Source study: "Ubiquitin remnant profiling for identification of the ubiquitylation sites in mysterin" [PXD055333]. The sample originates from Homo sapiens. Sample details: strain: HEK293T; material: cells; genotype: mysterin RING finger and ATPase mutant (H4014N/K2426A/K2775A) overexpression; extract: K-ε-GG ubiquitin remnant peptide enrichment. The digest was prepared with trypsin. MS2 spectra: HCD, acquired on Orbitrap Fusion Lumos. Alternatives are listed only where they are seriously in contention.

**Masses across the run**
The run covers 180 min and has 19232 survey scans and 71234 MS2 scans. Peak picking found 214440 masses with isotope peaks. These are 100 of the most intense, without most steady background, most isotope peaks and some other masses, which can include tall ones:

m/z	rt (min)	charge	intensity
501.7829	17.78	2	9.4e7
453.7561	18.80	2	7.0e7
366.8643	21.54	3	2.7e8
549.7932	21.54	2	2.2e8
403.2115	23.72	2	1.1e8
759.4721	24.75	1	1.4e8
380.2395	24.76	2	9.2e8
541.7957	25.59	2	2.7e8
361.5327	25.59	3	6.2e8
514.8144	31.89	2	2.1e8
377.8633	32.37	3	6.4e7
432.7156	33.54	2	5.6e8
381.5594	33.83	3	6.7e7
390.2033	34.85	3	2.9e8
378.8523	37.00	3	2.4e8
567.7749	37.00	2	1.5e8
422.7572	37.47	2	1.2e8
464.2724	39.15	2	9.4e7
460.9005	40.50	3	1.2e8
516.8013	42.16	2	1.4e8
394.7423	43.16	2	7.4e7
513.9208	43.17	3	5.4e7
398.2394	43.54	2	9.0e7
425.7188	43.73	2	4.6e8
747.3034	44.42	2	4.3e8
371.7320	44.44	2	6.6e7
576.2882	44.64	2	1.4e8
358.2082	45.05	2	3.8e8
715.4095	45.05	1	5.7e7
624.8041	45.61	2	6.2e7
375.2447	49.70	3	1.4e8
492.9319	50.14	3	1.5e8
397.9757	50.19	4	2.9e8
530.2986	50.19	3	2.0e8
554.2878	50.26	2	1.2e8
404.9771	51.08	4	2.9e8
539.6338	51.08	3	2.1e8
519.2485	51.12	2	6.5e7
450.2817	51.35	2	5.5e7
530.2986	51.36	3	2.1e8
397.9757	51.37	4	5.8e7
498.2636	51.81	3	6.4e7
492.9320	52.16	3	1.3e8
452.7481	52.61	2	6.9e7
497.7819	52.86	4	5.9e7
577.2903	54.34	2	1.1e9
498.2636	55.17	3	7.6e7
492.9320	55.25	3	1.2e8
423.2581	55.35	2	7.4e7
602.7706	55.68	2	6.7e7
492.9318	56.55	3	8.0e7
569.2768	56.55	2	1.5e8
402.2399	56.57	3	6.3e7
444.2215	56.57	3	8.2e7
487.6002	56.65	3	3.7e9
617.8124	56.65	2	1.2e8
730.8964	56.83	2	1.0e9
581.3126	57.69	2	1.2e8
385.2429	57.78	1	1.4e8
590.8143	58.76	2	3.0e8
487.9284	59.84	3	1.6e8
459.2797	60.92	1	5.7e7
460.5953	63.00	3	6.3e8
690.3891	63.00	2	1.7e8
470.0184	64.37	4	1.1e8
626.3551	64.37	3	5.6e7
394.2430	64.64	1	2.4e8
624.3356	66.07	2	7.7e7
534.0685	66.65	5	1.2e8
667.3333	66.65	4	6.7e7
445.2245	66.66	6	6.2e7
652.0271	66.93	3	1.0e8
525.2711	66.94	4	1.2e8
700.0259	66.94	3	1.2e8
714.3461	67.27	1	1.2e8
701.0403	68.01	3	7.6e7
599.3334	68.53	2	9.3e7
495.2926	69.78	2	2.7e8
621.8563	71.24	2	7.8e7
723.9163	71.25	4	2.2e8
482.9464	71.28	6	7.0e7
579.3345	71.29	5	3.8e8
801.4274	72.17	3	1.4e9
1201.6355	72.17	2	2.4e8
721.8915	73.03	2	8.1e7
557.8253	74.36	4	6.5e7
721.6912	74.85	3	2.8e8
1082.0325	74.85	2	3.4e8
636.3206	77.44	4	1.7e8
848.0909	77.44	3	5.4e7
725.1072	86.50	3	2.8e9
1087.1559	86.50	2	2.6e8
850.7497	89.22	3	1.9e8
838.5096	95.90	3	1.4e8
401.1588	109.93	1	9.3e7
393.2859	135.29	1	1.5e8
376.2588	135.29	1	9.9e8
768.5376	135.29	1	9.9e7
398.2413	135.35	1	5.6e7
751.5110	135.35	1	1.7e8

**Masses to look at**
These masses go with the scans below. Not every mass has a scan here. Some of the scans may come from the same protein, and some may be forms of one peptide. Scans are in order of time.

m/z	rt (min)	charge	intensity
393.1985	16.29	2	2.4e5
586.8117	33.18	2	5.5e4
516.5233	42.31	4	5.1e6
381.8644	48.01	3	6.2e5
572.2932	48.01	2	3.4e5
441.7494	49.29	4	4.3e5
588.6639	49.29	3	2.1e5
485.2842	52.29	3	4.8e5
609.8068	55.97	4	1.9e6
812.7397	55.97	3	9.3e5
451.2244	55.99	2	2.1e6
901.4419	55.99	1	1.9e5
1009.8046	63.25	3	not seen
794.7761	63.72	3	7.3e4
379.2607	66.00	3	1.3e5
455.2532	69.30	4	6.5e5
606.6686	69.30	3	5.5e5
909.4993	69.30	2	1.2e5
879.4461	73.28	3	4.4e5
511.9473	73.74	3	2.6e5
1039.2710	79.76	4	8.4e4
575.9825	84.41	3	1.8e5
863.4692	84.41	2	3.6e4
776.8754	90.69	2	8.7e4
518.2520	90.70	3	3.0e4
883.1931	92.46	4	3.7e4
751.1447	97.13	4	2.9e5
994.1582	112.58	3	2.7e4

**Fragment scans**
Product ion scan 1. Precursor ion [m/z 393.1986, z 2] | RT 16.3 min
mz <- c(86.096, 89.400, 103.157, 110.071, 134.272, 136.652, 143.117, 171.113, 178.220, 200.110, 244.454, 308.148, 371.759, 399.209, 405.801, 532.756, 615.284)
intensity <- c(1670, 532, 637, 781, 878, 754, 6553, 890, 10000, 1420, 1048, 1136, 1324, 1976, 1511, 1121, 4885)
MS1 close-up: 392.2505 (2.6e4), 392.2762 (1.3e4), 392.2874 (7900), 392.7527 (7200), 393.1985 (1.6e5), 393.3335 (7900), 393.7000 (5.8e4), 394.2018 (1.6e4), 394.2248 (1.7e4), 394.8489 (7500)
Labelled peaks:
y3	399.209
y5	615.284
y5²⁺	308.148
b2	171.113
a2	143.117
Imm-L/I	86.096
Imm-H	110.071
Best match: GLSEHSR
Confidence in the match: 65%

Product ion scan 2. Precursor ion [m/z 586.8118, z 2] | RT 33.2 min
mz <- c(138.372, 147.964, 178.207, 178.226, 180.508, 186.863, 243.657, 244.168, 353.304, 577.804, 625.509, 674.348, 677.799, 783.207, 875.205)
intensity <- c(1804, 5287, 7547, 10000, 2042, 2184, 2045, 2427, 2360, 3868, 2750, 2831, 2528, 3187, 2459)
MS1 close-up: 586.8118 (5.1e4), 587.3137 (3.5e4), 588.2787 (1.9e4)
Labelled peaks:
y2	244.168
y6	674.348
parent-H2O²⁺	577.804
Best match: QKELAETEPK
Confidence in the match: 60%

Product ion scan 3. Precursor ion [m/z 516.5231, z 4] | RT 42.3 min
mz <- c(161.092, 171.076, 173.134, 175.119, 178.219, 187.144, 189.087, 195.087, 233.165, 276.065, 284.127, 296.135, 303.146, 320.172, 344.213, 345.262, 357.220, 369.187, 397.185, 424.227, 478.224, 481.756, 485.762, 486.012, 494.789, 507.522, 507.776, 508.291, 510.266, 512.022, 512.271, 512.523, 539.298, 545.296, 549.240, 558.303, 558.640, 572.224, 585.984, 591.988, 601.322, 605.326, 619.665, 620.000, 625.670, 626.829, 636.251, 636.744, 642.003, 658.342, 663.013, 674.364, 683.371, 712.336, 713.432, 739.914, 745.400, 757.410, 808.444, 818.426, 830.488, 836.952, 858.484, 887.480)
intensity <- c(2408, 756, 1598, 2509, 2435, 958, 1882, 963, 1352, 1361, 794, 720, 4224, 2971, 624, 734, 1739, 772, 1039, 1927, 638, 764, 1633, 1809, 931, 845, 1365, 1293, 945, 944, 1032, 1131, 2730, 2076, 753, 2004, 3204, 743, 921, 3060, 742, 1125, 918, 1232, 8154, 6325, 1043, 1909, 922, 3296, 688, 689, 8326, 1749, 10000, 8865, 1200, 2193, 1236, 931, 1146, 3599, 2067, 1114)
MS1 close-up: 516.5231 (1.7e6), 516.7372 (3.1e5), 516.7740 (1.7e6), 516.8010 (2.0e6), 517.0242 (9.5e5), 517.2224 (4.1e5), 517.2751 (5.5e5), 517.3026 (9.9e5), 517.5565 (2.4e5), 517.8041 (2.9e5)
Labelled peaks: no assignments
Best match: no peptide assigned

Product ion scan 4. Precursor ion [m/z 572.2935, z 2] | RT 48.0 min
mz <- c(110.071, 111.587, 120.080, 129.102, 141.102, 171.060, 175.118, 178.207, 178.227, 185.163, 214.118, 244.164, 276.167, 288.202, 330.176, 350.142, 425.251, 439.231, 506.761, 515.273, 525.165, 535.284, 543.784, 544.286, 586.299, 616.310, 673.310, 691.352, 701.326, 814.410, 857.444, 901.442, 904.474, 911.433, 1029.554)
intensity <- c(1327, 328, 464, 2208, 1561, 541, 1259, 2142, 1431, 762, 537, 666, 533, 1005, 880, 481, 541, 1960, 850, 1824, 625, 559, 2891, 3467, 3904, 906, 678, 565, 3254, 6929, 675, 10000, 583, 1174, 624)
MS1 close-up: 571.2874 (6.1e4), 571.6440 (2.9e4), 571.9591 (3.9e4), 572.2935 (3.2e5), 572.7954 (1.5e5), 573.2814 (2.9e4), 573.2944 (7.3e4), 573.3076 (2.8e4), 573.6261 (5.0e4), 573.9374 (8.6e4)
Labelled peaks:
y1	175.118
y2	276.167
y3	439.231
y4	586.299
y5	701.326
y6	814.410
y7	901.442
b2	330.176
b3-H2O	425.251
Imm-F	120.080
Best match: K[GG]SLDFYTR
Confidence in the match: 99%

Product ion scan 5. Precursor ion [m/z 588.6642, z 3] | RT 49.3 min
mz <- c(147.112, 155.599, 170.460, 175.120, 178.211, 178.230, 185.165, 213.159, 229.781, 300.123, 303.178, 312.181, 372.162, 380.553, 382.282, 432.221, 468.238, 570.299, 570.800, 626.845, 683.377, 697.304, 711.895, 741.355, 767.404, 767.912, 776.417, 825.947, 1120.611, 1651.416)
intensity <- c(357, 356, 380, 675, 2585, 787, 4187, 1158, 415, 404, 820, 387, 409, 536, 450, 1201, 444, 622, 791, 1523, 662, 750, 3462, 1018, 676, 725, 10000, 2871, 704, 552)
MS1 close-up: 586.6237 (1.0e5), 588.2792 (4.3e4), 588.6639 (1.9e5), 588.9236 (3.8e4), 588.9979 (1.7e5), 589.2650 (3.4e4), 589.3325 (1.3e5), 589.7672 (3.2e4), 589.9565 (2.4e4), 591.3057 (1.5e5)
Labelled peaks:
y1	175.120
y2	303.178
y3	432.221
y6	741.355
y8²⁺	570.299
y9²⁺	626.845
y10²⁺	683.377
y11²⁺	711.895
y12²⁺	776.417
y13²⁺	825.947
b2	213.159
y12-H2O²⁺	767.404
y12-NH3²⁺	767.912
a2	185.165
y8²⁺+i	570.800
Best match: IVEGILK[GG]RPPDEQR
Confidence in the match: 99%

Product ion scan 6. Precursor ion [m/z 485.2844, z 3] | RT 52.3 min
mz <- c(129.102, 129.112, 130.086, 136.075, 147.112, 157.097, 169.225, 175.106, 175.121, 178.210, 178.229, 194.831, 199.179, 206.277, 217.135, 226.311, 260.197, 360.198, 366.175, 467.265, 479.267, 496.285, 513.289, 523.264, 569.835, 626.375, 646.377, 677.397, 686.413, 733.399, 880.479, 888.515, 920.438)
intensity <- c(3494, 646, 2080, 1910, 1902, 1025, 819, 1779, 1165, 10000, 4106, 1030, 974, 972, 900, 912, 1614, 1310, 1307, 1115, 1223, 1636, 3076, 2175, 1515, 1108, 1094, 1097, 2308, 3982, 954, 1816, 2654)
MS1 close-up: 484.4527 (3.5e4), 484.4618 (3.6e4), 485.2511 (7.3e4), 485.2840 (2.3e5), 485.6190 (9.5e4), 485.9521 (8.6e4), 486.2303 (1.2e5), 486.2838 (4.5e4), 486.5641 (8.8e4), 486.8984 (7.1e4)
Labelled peaks:
y1	147.112
y2	260.197
y6	646.377
y7	888.515
y8²⁺	513.289
y9²⁺	569.835
y10²⁺	626.375
y1-H2O	129.102
y1-NH3	130.086
a2	175.106
Best match: TTLIHK[GG]ASEVLK
Confidence in the match: 99%

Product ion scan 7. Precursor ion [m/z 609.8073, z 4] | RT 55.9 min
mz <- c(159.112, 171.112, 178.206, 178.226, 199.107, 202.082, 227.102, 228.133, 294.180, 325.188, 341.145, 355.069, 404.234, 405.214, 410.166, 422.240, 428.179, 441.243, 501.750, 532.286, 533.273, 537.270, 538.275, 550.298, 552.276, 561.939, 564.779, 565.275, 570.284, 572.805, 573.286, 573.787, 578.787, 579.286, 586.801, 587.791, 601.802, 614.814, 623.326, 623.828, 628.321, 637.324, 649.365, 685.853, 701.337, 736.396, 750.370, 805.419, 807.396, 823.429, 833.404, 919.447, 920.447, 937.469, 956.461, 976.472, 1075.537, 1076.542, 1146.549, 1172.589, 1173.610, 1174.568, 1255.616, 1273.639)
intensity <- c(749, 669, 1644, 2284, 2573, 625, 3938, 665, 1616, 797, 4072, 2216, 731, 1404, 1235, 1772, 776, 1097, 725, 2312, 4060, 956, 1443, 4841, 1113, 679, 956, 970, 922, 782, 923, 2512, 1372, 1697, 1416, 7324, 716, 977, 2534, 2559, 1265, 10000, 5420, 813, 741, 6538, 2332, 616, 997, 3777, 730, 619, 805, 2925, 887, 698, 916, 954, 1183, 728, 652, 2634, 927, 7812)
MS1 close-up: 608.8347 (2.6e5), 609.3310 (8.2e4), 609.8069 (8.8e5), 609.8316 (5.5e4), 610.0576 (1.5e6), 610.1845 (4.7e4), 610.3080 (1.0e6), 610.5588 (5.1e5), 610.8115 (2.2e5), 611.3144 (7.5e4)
Labelled peaks:
y2	294.180
y3	422.240
y4	550.298
y5	649.365
y5²⁺	325.188
y6	736.396
y7	823.429
y8	937.469
b2	199.107
b3	441.243
b4	570.284
b7	956.461
b8²⁺	552.276
b9	1174.568
b9²⁺	587.791
b10	1273.639
b10²⁺	637.324
b11²⁺	685.853
b12²⁺	750.370
b13²⁺	807.396
y3-NH3	405.214
y4-H2O	532.286
y4-NH3	533.273
y7-H2O	805.419
y8-H2O	919.447
y8-NH3	920.447
y10-NH3	1146.549
y10-H2O²⁺	573.286
b9-H2O²⁺	578.787
b10-H2O	1255.616
b10-H2O²⁺	628.321
a2	171.112
internal NS	202.082
internal PE	227.102
internal VQ	228.133
internal PEN	341.145
internal PENS	428.179
b9-H2O²⁺+i	579.286
Best match: TPK[GG]EKEEFAVPENSSVQQFK
Confidence in the match: 90%
Also possible: TPKEK[GG]EEFAVPENSSVQQFK 5%
Positional isomers that this scan does not fully resolve.

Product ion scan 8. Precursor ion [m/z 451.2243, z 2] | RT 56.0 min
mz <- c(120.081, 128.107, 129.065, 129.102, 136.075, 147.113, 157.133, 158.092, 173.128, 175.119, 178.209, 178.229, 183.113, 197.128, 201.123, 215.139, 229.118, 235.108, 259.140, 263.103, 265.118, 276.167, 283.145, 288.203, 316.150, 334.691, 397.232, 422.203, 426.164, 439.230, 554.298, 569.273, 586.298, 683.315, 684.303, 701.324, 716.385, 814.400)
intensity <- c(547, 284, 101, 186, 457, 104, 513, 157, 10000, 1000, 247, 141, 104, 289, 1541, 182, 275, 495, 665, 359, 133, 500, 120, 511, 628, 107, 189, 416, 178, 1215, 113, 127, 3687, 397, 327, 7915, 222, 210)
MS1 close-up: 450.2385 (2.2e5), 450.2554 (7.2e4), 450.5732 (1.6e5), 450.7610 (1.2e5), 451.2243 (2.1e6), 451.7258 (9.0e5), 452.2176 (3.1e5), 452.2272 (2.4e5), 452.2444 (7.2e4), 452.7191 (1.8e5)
Compared with scan 4, the neutral mass is about 242.14 Da lighter. Recurring here: scan 4's y1, y2, y3, y4 and y5.
Labelled peaks:
y1	175.119
y2	276.167
y3	439.230
y4	586.298
y5	701.324
b2	201.123
b3	316.150
y1-NH3	158.092
y2-NH3	259.140
y3-NH3	422.203
y4-NH3	569.273
y5-H2O	683.315
y5-NH3	684.303
b2-H2O	183.113
a2	173.128
internal LD	229.118
internal DF-CO	235.108
internal DF	263.103
internal YT	265.118
internal DFY	426.164
Imm-F	120.081
Imm-Y	136.075
Best match: SLDFYTR
Confidence in the match: 99%

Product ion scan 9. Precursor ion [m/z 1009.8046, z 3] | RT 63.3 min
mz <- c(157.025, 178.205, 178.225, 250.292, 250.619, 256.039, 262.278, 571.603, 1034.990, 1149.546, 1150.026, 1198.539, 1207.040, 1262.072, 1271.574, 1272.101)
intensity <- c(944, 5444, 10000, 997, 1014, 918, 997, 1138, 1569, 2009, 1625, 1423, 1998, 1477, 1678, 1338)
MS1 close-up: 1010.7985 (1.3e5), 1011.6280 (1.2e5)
Labelled peaks: no assignments
Best match: no reliable match

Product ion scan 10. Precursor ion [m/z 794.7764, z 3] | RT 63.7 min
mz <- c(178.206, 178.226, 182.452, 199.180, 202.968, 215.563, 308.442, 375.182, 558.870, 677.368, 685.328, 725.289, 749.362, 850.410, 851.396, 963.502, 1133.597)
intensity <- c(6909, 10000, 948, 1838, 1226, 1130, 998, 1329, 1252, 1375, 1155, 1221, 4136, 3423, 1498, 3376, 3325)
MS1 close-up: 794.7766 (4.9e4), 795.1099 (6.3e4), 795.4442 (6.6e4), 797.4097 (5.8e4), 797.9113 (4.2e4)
Labelled peaks:
y6	749.362
y6²⁺	375.182
y7	850.410
y8	963.502
y10	1133.597
a2	199.180
Best match: LLK[GG]AGAKPDQIGIITPYEGQR
Confidence in the match: 30%
Also possible: LLKAGAK[GG]PDQIGIITPYEGQR 30%
Positional isomers that this scan does not fully resolve.

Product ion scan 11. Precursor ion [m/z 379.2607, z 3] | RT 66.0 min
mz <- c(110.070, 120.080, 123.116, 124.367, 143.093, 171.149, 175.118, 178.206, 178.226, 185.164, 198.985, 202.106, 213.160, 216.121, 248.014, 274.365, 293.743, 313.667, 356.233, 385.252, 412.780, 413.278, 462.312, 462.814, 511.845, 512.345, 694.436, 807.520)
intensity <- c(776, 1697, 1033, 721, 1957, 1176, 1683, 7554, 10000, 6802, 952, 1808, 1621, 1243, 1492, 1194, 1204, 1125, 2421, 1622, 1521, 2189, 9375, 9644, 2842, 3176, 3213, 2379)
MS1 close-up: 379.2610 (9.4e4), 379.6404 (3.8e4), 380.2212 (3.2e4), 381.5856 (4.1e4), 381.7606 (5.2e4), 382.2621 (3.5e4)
Labelled peaks:
y1	175.118
y3	385.252
y6²⁺	356.233
y7²⁺	412.780
y8²⁺	462.312
y9²⁺	511.845
b2	213.160
y6-NH3	694.436
y7-NH3	807.520
a2	185.164
y8²⁺+i	462.814
y9²⁺+i	512.345
Best match: LVVLGIRPIR
Confidence in the match: 99%

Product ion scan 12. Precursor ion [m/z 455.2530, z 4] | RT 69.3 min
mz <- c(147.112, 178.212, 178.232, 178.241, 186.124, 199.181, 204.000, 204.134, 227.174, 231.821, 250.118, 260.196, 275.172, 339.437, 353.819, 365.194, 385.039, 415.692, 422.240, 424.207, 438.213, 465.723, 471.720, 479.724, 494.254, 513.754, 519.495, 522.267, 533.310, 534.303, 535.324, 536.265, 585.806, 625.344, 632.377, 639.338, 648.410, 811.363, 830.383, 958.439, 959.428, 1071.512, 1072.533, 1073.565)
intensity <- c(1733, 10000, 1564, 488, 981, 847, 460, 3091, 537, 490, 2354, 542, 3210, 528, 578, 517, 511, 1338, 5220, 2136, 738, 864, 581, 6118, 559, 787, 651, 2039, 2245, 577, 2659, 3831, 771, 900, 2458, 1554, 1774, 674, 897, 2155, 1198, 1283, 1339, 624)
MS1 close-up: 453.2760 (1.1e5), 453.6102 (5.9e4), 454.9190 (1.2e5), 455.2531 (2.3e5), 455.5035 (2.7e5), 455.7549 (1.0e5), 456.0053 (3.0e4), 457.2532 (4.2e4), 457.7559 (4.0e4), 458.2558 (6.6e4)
Labelled peaks:
y1	147.112
y2	204.134
y3	275.172
y4	422.240
y5	535.324
y6	648.410
b6	830.383
b6²⁺	415.692
b7	958.439
b7²⁺	479.724
b8	1071.512
b8²⁺	536.265
b9²⁺	585.806
y2-H2O	186.124
internal LI-CO	199.181
internal LI	227.174
Best match: FK[GG]SHTDQLVLIFAGK
Confidence in the match: 99%

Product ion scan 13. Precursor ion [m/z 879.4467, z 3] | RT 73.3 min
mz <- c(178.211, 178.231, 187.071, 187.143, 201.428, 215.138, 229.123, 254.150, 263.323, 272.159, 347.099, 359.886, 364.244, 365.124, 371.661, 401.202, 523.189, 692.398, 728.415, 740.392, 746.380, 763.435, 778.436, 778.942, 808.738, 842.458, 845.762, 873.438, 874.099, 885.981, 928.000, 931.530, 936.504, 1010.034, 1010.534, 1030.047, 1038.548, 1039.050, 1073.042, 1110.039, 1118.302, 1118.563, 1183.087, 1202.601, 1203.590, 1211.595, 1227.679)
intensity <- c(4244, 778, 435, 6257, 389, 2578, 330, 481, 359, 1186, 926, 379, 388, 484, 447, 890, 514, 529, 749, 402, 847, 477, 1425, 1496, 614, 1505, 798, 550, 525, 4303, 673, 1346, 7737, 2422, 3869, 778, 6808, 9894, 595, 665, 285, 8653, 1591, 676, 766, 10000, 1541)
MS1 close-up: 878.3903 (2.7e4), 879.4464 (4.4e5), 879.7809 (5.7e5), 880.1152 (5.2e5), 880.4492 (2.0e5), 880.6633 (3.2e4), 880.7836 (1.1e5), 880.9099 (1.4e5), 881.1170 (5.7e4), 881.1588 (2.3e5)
Labelled peaks:
y7	763.435
y9	931.530
y12	1227.679
y13²⁺	692.398
y15²⁺	778.436
y16²⁺	842.458
y17²⁺	885.981
y18²⁺	936.504
y19²⁺	1010.034
y20²⁺	1038.548
y21²⁺	1118.563
y22²⁺	1183.087
y23²⁺	1211.595
y24³⁺	845.762
b2	215.138
b3	272.159
b4	401.202
b3-H2O	254.150
a2	187.143
parent-H2O³⁺	873.438
internal GE	187.071
internal GEC[Carbamidomethyl]	347.099
internal C[Carbamidomethyl]GF	365.124
y15²⁺+i	778.942
y19²⁺+i	1010.534
y20²⁺+i	1039.050
Best match: TLGEC[Carbamidomethyl]GFTSQTARPQAPATVGLAFR
Confidence in the match: 99%

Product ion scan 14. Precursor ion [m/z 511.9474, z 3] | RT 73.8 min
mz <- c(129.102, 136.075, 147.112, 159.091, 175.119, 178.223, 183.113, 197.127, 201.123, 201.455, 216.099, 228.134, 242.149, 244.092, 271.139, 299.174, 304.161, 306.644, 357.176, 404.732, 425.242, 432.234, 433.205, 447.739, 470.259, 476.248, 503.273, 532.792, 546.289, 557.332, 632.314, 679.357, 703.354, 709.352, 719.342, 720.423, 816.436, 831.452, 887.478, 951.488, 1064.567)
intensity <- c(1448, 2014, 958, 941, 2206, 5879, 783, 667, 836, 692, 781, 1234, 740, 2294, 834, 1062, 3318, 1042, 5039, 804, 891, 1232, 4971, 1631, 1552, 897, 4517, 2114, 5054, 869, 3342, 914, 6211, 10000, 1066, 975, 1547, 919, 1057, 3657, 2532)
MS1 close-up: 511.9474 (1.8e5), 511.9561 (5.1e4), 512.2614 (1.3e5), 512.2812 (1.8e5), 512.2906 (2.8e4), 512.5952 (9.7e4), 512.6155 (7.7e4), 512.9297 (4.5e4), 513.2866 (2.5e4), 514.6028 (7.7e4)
Labelled peaks:
y1	175.119
y2	304.161
y3	433.205
y4	546.289
y5	709.352
y6	951.488
y6²⁺	476.248
y7	1064.567
y7²⁺	532.792
b2	228.134
b3	357.176
b4	470.259
b6-NH3²⁺	404.732
internal NE-CO	216.099
internal NE	244.092
Imm-Y	136.075
Best match: INELLK[GG]YIEER
Confidence in the match: 99%

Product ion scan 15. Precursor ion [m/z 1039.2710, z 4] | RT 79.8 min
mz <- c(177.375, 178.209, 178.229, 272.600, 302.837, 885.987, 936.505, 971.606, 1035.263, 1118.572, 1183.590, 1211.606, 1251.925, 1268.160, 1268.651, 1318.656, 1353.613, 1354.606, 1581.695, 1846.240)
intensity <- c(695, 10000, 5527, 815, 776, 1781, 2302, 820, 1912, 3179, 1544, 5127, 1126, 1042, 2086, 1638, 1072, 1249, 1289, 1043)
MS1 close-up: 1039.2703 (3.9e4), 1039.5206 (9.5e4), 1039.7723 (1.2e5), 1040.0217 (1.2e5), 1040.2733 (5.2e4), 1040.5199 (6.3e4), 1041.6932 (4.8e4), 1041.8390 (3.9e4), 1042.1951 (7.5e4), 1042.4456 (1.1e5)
Labelled peaks:
y17²⁺	885.987
y18²⁺	936.505
y21²⁺	1118.572
y23²⁺	1211.606
y24²⁺	1268.160
y25²⁺	1318.656
Best match: LYK[GG]DDQLLDDGKTLGEC[Carbamidomethyl]GFTSQTARPQAPATVGLAFR
Confidence in the match: 40%
Also possible: LYKDDQLLDDGK[GG]TLGEC[Carbamidomethyl]GFTSQTARPQAPATVGLAFR 20%
Positional isomers that this scan does not fully resolve.

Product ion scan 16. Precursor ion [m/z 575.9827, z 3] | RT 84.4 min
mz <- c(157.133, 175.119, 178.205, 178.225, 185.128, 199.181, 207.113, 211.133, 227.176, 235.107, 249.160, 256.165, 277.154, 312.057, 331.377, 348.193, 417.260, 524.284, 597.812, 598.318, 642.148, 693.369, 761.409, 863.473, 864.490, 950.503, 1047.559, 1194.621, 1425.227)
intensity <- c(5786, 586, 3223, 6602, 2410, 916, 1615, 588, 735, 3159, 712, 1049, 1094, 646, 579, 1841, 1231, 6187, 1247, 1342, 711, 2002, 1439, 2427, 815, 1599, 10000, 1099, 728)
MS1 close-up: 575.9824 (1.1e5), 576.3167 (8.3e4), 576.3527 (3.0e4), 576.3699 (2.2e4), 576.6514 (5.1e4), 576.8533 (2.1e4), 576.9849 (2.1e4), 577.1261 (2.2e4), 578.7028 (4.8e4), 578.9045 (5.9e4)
Labelled peaks:
y1	175.119
y2	417.260
y4	693.369
y7	950.503
y8	1047.559
y8²⁺	524.284
y9	1194.621
y9²⁺	597.812
b2	185.128
b3	256.165
b8	863.473
a2	157.133
internal AY-CO	207.113
internal AY	235.107
internal YL-CO	249.160
internal YL	277.154
internal IAY	348.193
y9²⁺+i	598.318
Best match: AIAYLFPSGLFEK[GG]R
Confidence in the match: 99%

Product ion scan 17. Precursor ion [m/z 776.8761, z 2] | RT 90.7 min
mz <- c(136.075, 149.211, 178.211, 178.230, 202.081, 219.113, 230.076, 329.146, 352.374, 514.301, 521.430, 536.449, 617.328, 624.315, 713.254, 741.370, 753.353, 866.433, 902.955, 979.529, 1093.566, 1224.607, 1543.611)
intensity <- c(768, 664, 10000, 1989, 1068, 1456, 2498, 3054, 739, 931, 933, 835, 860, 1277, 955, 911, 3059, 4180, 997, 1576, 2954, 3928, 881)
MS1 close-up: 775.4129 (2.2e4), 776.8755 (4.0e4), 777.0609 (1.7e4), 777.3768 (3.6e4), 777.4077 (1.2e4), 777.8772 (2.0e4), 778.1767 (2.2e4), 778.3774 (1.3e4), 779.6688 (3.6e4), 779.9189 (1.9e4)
Labelled peaks:
y6	624.315
y7	753.353
y8	866.433
y9	979.529
y10	1093.566
y11	1224.607
b2	230.076
b3	329.146
a2	202.081
Best match: NDVMNLLESAGFSR
Confidence in the match: 99%

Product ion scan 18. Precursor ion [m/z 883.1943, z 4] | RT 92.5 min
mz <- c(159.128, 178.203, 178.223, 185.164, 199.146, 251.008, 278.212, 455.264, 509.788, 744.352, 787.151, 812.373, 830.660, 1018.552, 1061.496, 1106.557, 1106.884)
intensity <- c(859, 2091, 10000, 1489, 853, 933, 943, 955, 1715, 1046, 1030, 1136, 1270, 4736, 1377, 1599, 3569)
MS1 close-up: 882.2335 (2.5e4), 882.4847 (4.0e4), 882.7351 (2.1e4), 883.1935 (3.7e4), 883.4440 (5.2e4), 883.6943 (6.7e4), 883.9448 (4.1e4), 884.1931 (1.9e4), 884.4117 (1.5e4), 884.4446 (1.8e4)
Labelled peaks: no assignments
Best match: not identified

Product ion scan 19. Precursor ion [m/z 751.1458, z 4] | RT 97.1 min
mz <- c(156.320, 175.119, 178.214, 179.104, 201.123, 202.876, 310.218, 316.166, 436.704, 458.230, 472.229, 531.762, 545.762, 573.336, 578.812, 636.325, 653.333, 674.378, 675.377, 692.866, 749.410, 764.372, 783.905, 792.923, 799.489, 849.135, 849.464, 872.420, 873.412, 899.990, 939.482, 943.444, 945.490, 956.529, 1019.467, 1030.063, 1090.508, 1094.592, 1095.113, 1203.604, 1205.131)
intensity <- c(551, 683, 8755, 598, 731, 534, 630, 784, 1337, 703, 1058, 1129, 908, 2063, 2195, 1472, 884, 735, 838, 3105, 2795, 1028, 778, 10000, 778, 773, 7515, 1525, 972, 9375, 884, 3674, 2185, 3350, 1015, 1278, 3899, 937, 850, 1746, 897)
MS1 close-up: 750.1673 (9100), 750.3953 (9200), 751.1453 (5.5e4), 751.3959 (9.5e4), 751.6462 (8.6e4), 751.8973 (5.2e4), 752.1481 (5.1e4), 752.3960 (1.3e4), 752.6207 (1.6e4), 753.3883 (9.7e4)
Labelled peaks:
y1	175.119
y5	573.336
y6	674.378
y9²⁺	578.812
y10²⁺	636.325
y11²⁺	692.866
y12²⁺	749.410
y13²⁺	792.923
y14²⁺	849.464
y15²⁺	899.990
y16²⁺	956.529
y17²⁺	1030.063
b3	316.166
b9	872.420
b9²⁺	436.704
b10	943.444
b10²⁺	472.229
b11	1090.508
b11²⁺	545.762
b12	1203.604
y13-H2O²⁺	783.905
internal LS	201.123
Best match: APFAAHGYGAFLTLSILDRYYTPTISR
Confidence in the match: 99%

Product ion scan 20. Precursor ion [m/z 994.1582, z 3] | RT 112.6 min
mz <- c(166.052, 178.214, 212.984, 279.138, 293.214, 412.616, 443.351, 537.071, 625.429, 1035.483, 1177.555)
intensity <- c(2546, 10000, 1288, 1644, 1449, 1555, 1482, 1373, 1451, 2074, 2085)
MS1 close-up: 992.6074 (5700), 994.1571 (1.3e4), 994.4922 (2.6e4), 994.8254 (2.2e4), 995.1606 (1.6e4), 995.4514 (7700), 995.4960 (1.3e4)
Labelled peaks:
y1	166.052
y2	279.138
y8	1035.483
b11	1177.555
Best match: GLAFIQDPDGYWIEILNPNK[GG]MATLM[Oxidation]
Confidence in the match: 60%

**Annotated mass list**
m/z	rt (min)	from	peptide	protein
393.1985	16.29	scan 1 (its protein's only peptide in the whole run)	GLSEHSR (uncertain)	ADNP2, if the peptide is right (rests on one peptide)
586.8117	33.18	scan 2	QKELAETEPK (uncertain)	SMC3, if the peptide is right
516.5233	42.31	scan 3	unknown	-
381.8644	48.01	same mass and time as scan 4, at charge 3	K[GG]SLDFYTR	GLO1
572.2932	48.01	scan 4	K[GG]SLDFYTR	GLO1
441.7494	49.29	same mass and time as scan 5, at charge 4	IVEGILK[GG]RPPDEQR	ELOB
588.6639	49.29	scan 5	IVEGILK[GG]RPPDEQR	ELOB
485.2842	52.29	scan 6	TTLIHK[GG]ASEVLK	NTPCR
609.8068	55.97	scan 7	TPK[GG]EKEEFAVPENSSVQQFK (site uncertain)	UBQLN1 (or a close relative)
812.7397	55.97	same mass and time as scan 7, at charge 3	TPK[GG]EKEEFAVPENSSVQQFK (site uncertain)	UBQLN1 (or a close relative)
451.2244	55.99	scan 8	SLDFYTR	GLO1
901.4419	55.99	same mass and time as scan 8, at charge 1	SLDFYTR	GLO1
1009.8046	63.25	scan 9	unknown	-
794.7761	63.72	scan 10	LLK[GG]AGAKPDQIGIITPYEGQR (only a guess)	UPF1, if the peptide is right
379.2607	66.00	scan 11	LVVLGIRPIR	UPF1
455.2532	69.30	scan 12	FK[GG]SHTDQLVLIFAGK	UBQLN1
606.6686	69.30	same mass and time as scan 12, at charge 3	FK[GG]SHTDQLVLIFAGK	UBQLN1
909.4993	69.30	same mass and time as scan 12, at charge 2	FK[GG]SHTDQLVLIFAGK	UBQLN1
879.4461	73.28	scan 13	TLGEC[Carbamidomethyl]GFTSQTARPQAPATVGLAFR	ELOB
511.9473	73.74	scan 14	INELLK[GG]YIEER	SMC3
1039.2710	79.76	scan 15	LYK[GG]DDQLLDDGKTLGEC[Carbamidomethyl]GFTSQTARPQAPATVGLAFR (only a guess)	ELOB, if the peptide is right
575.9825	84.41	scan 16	AIAYLFPSGLFEK[GG]R	MRPS9
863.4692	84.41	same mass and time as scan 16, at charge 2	AIAYLFPSGLFEK[GG]R	MRPS9
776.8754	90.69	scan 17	NDVMNLLESAGFSR	SMC3
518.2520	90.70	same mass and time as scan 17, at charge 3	NDVMNLLESAGFSR	SMC3
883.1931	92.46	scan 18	unknown	-
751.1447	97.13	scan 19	APFAAHGYGAFLTLSILDRYYTPTISR	PSMB2
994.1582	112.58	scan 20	GLAFIQDPDGYWIEILNPNK[GG]MATLM[Oxidation] (uncertain)	GLO1, if the peptide is right

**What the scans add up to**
- Scans 4 and 8: 2 peptides of Lactoylglutathione lyase (GLO1, Q04760). These scans cover residues 44-51 of its 184 residues. Scan 20 may belong here too.
- Scans 5 and 13: 2 peptides of Elongin-B (ELOB, Q15370). These scans cover residues 30-43 and 56-80 of its 118 residues. Scan 15 may belong here too.
- Scans 7 and 12: 2 peptides of Ubiquilin-1 (UBQLN1, Q9UMX0). These scans cover residues 43-62 and 69-83 of its 589 residues. 1 of the peptides could also come from a close relative.
- Scans 14 and 17: 2 peptides of Structural maintenance of chromosomes protein 3 (SMC3, Q9UQE7). These scans cover residues 119-132 and 189-199 of its 1217 residues. Scan 2 may belong here too.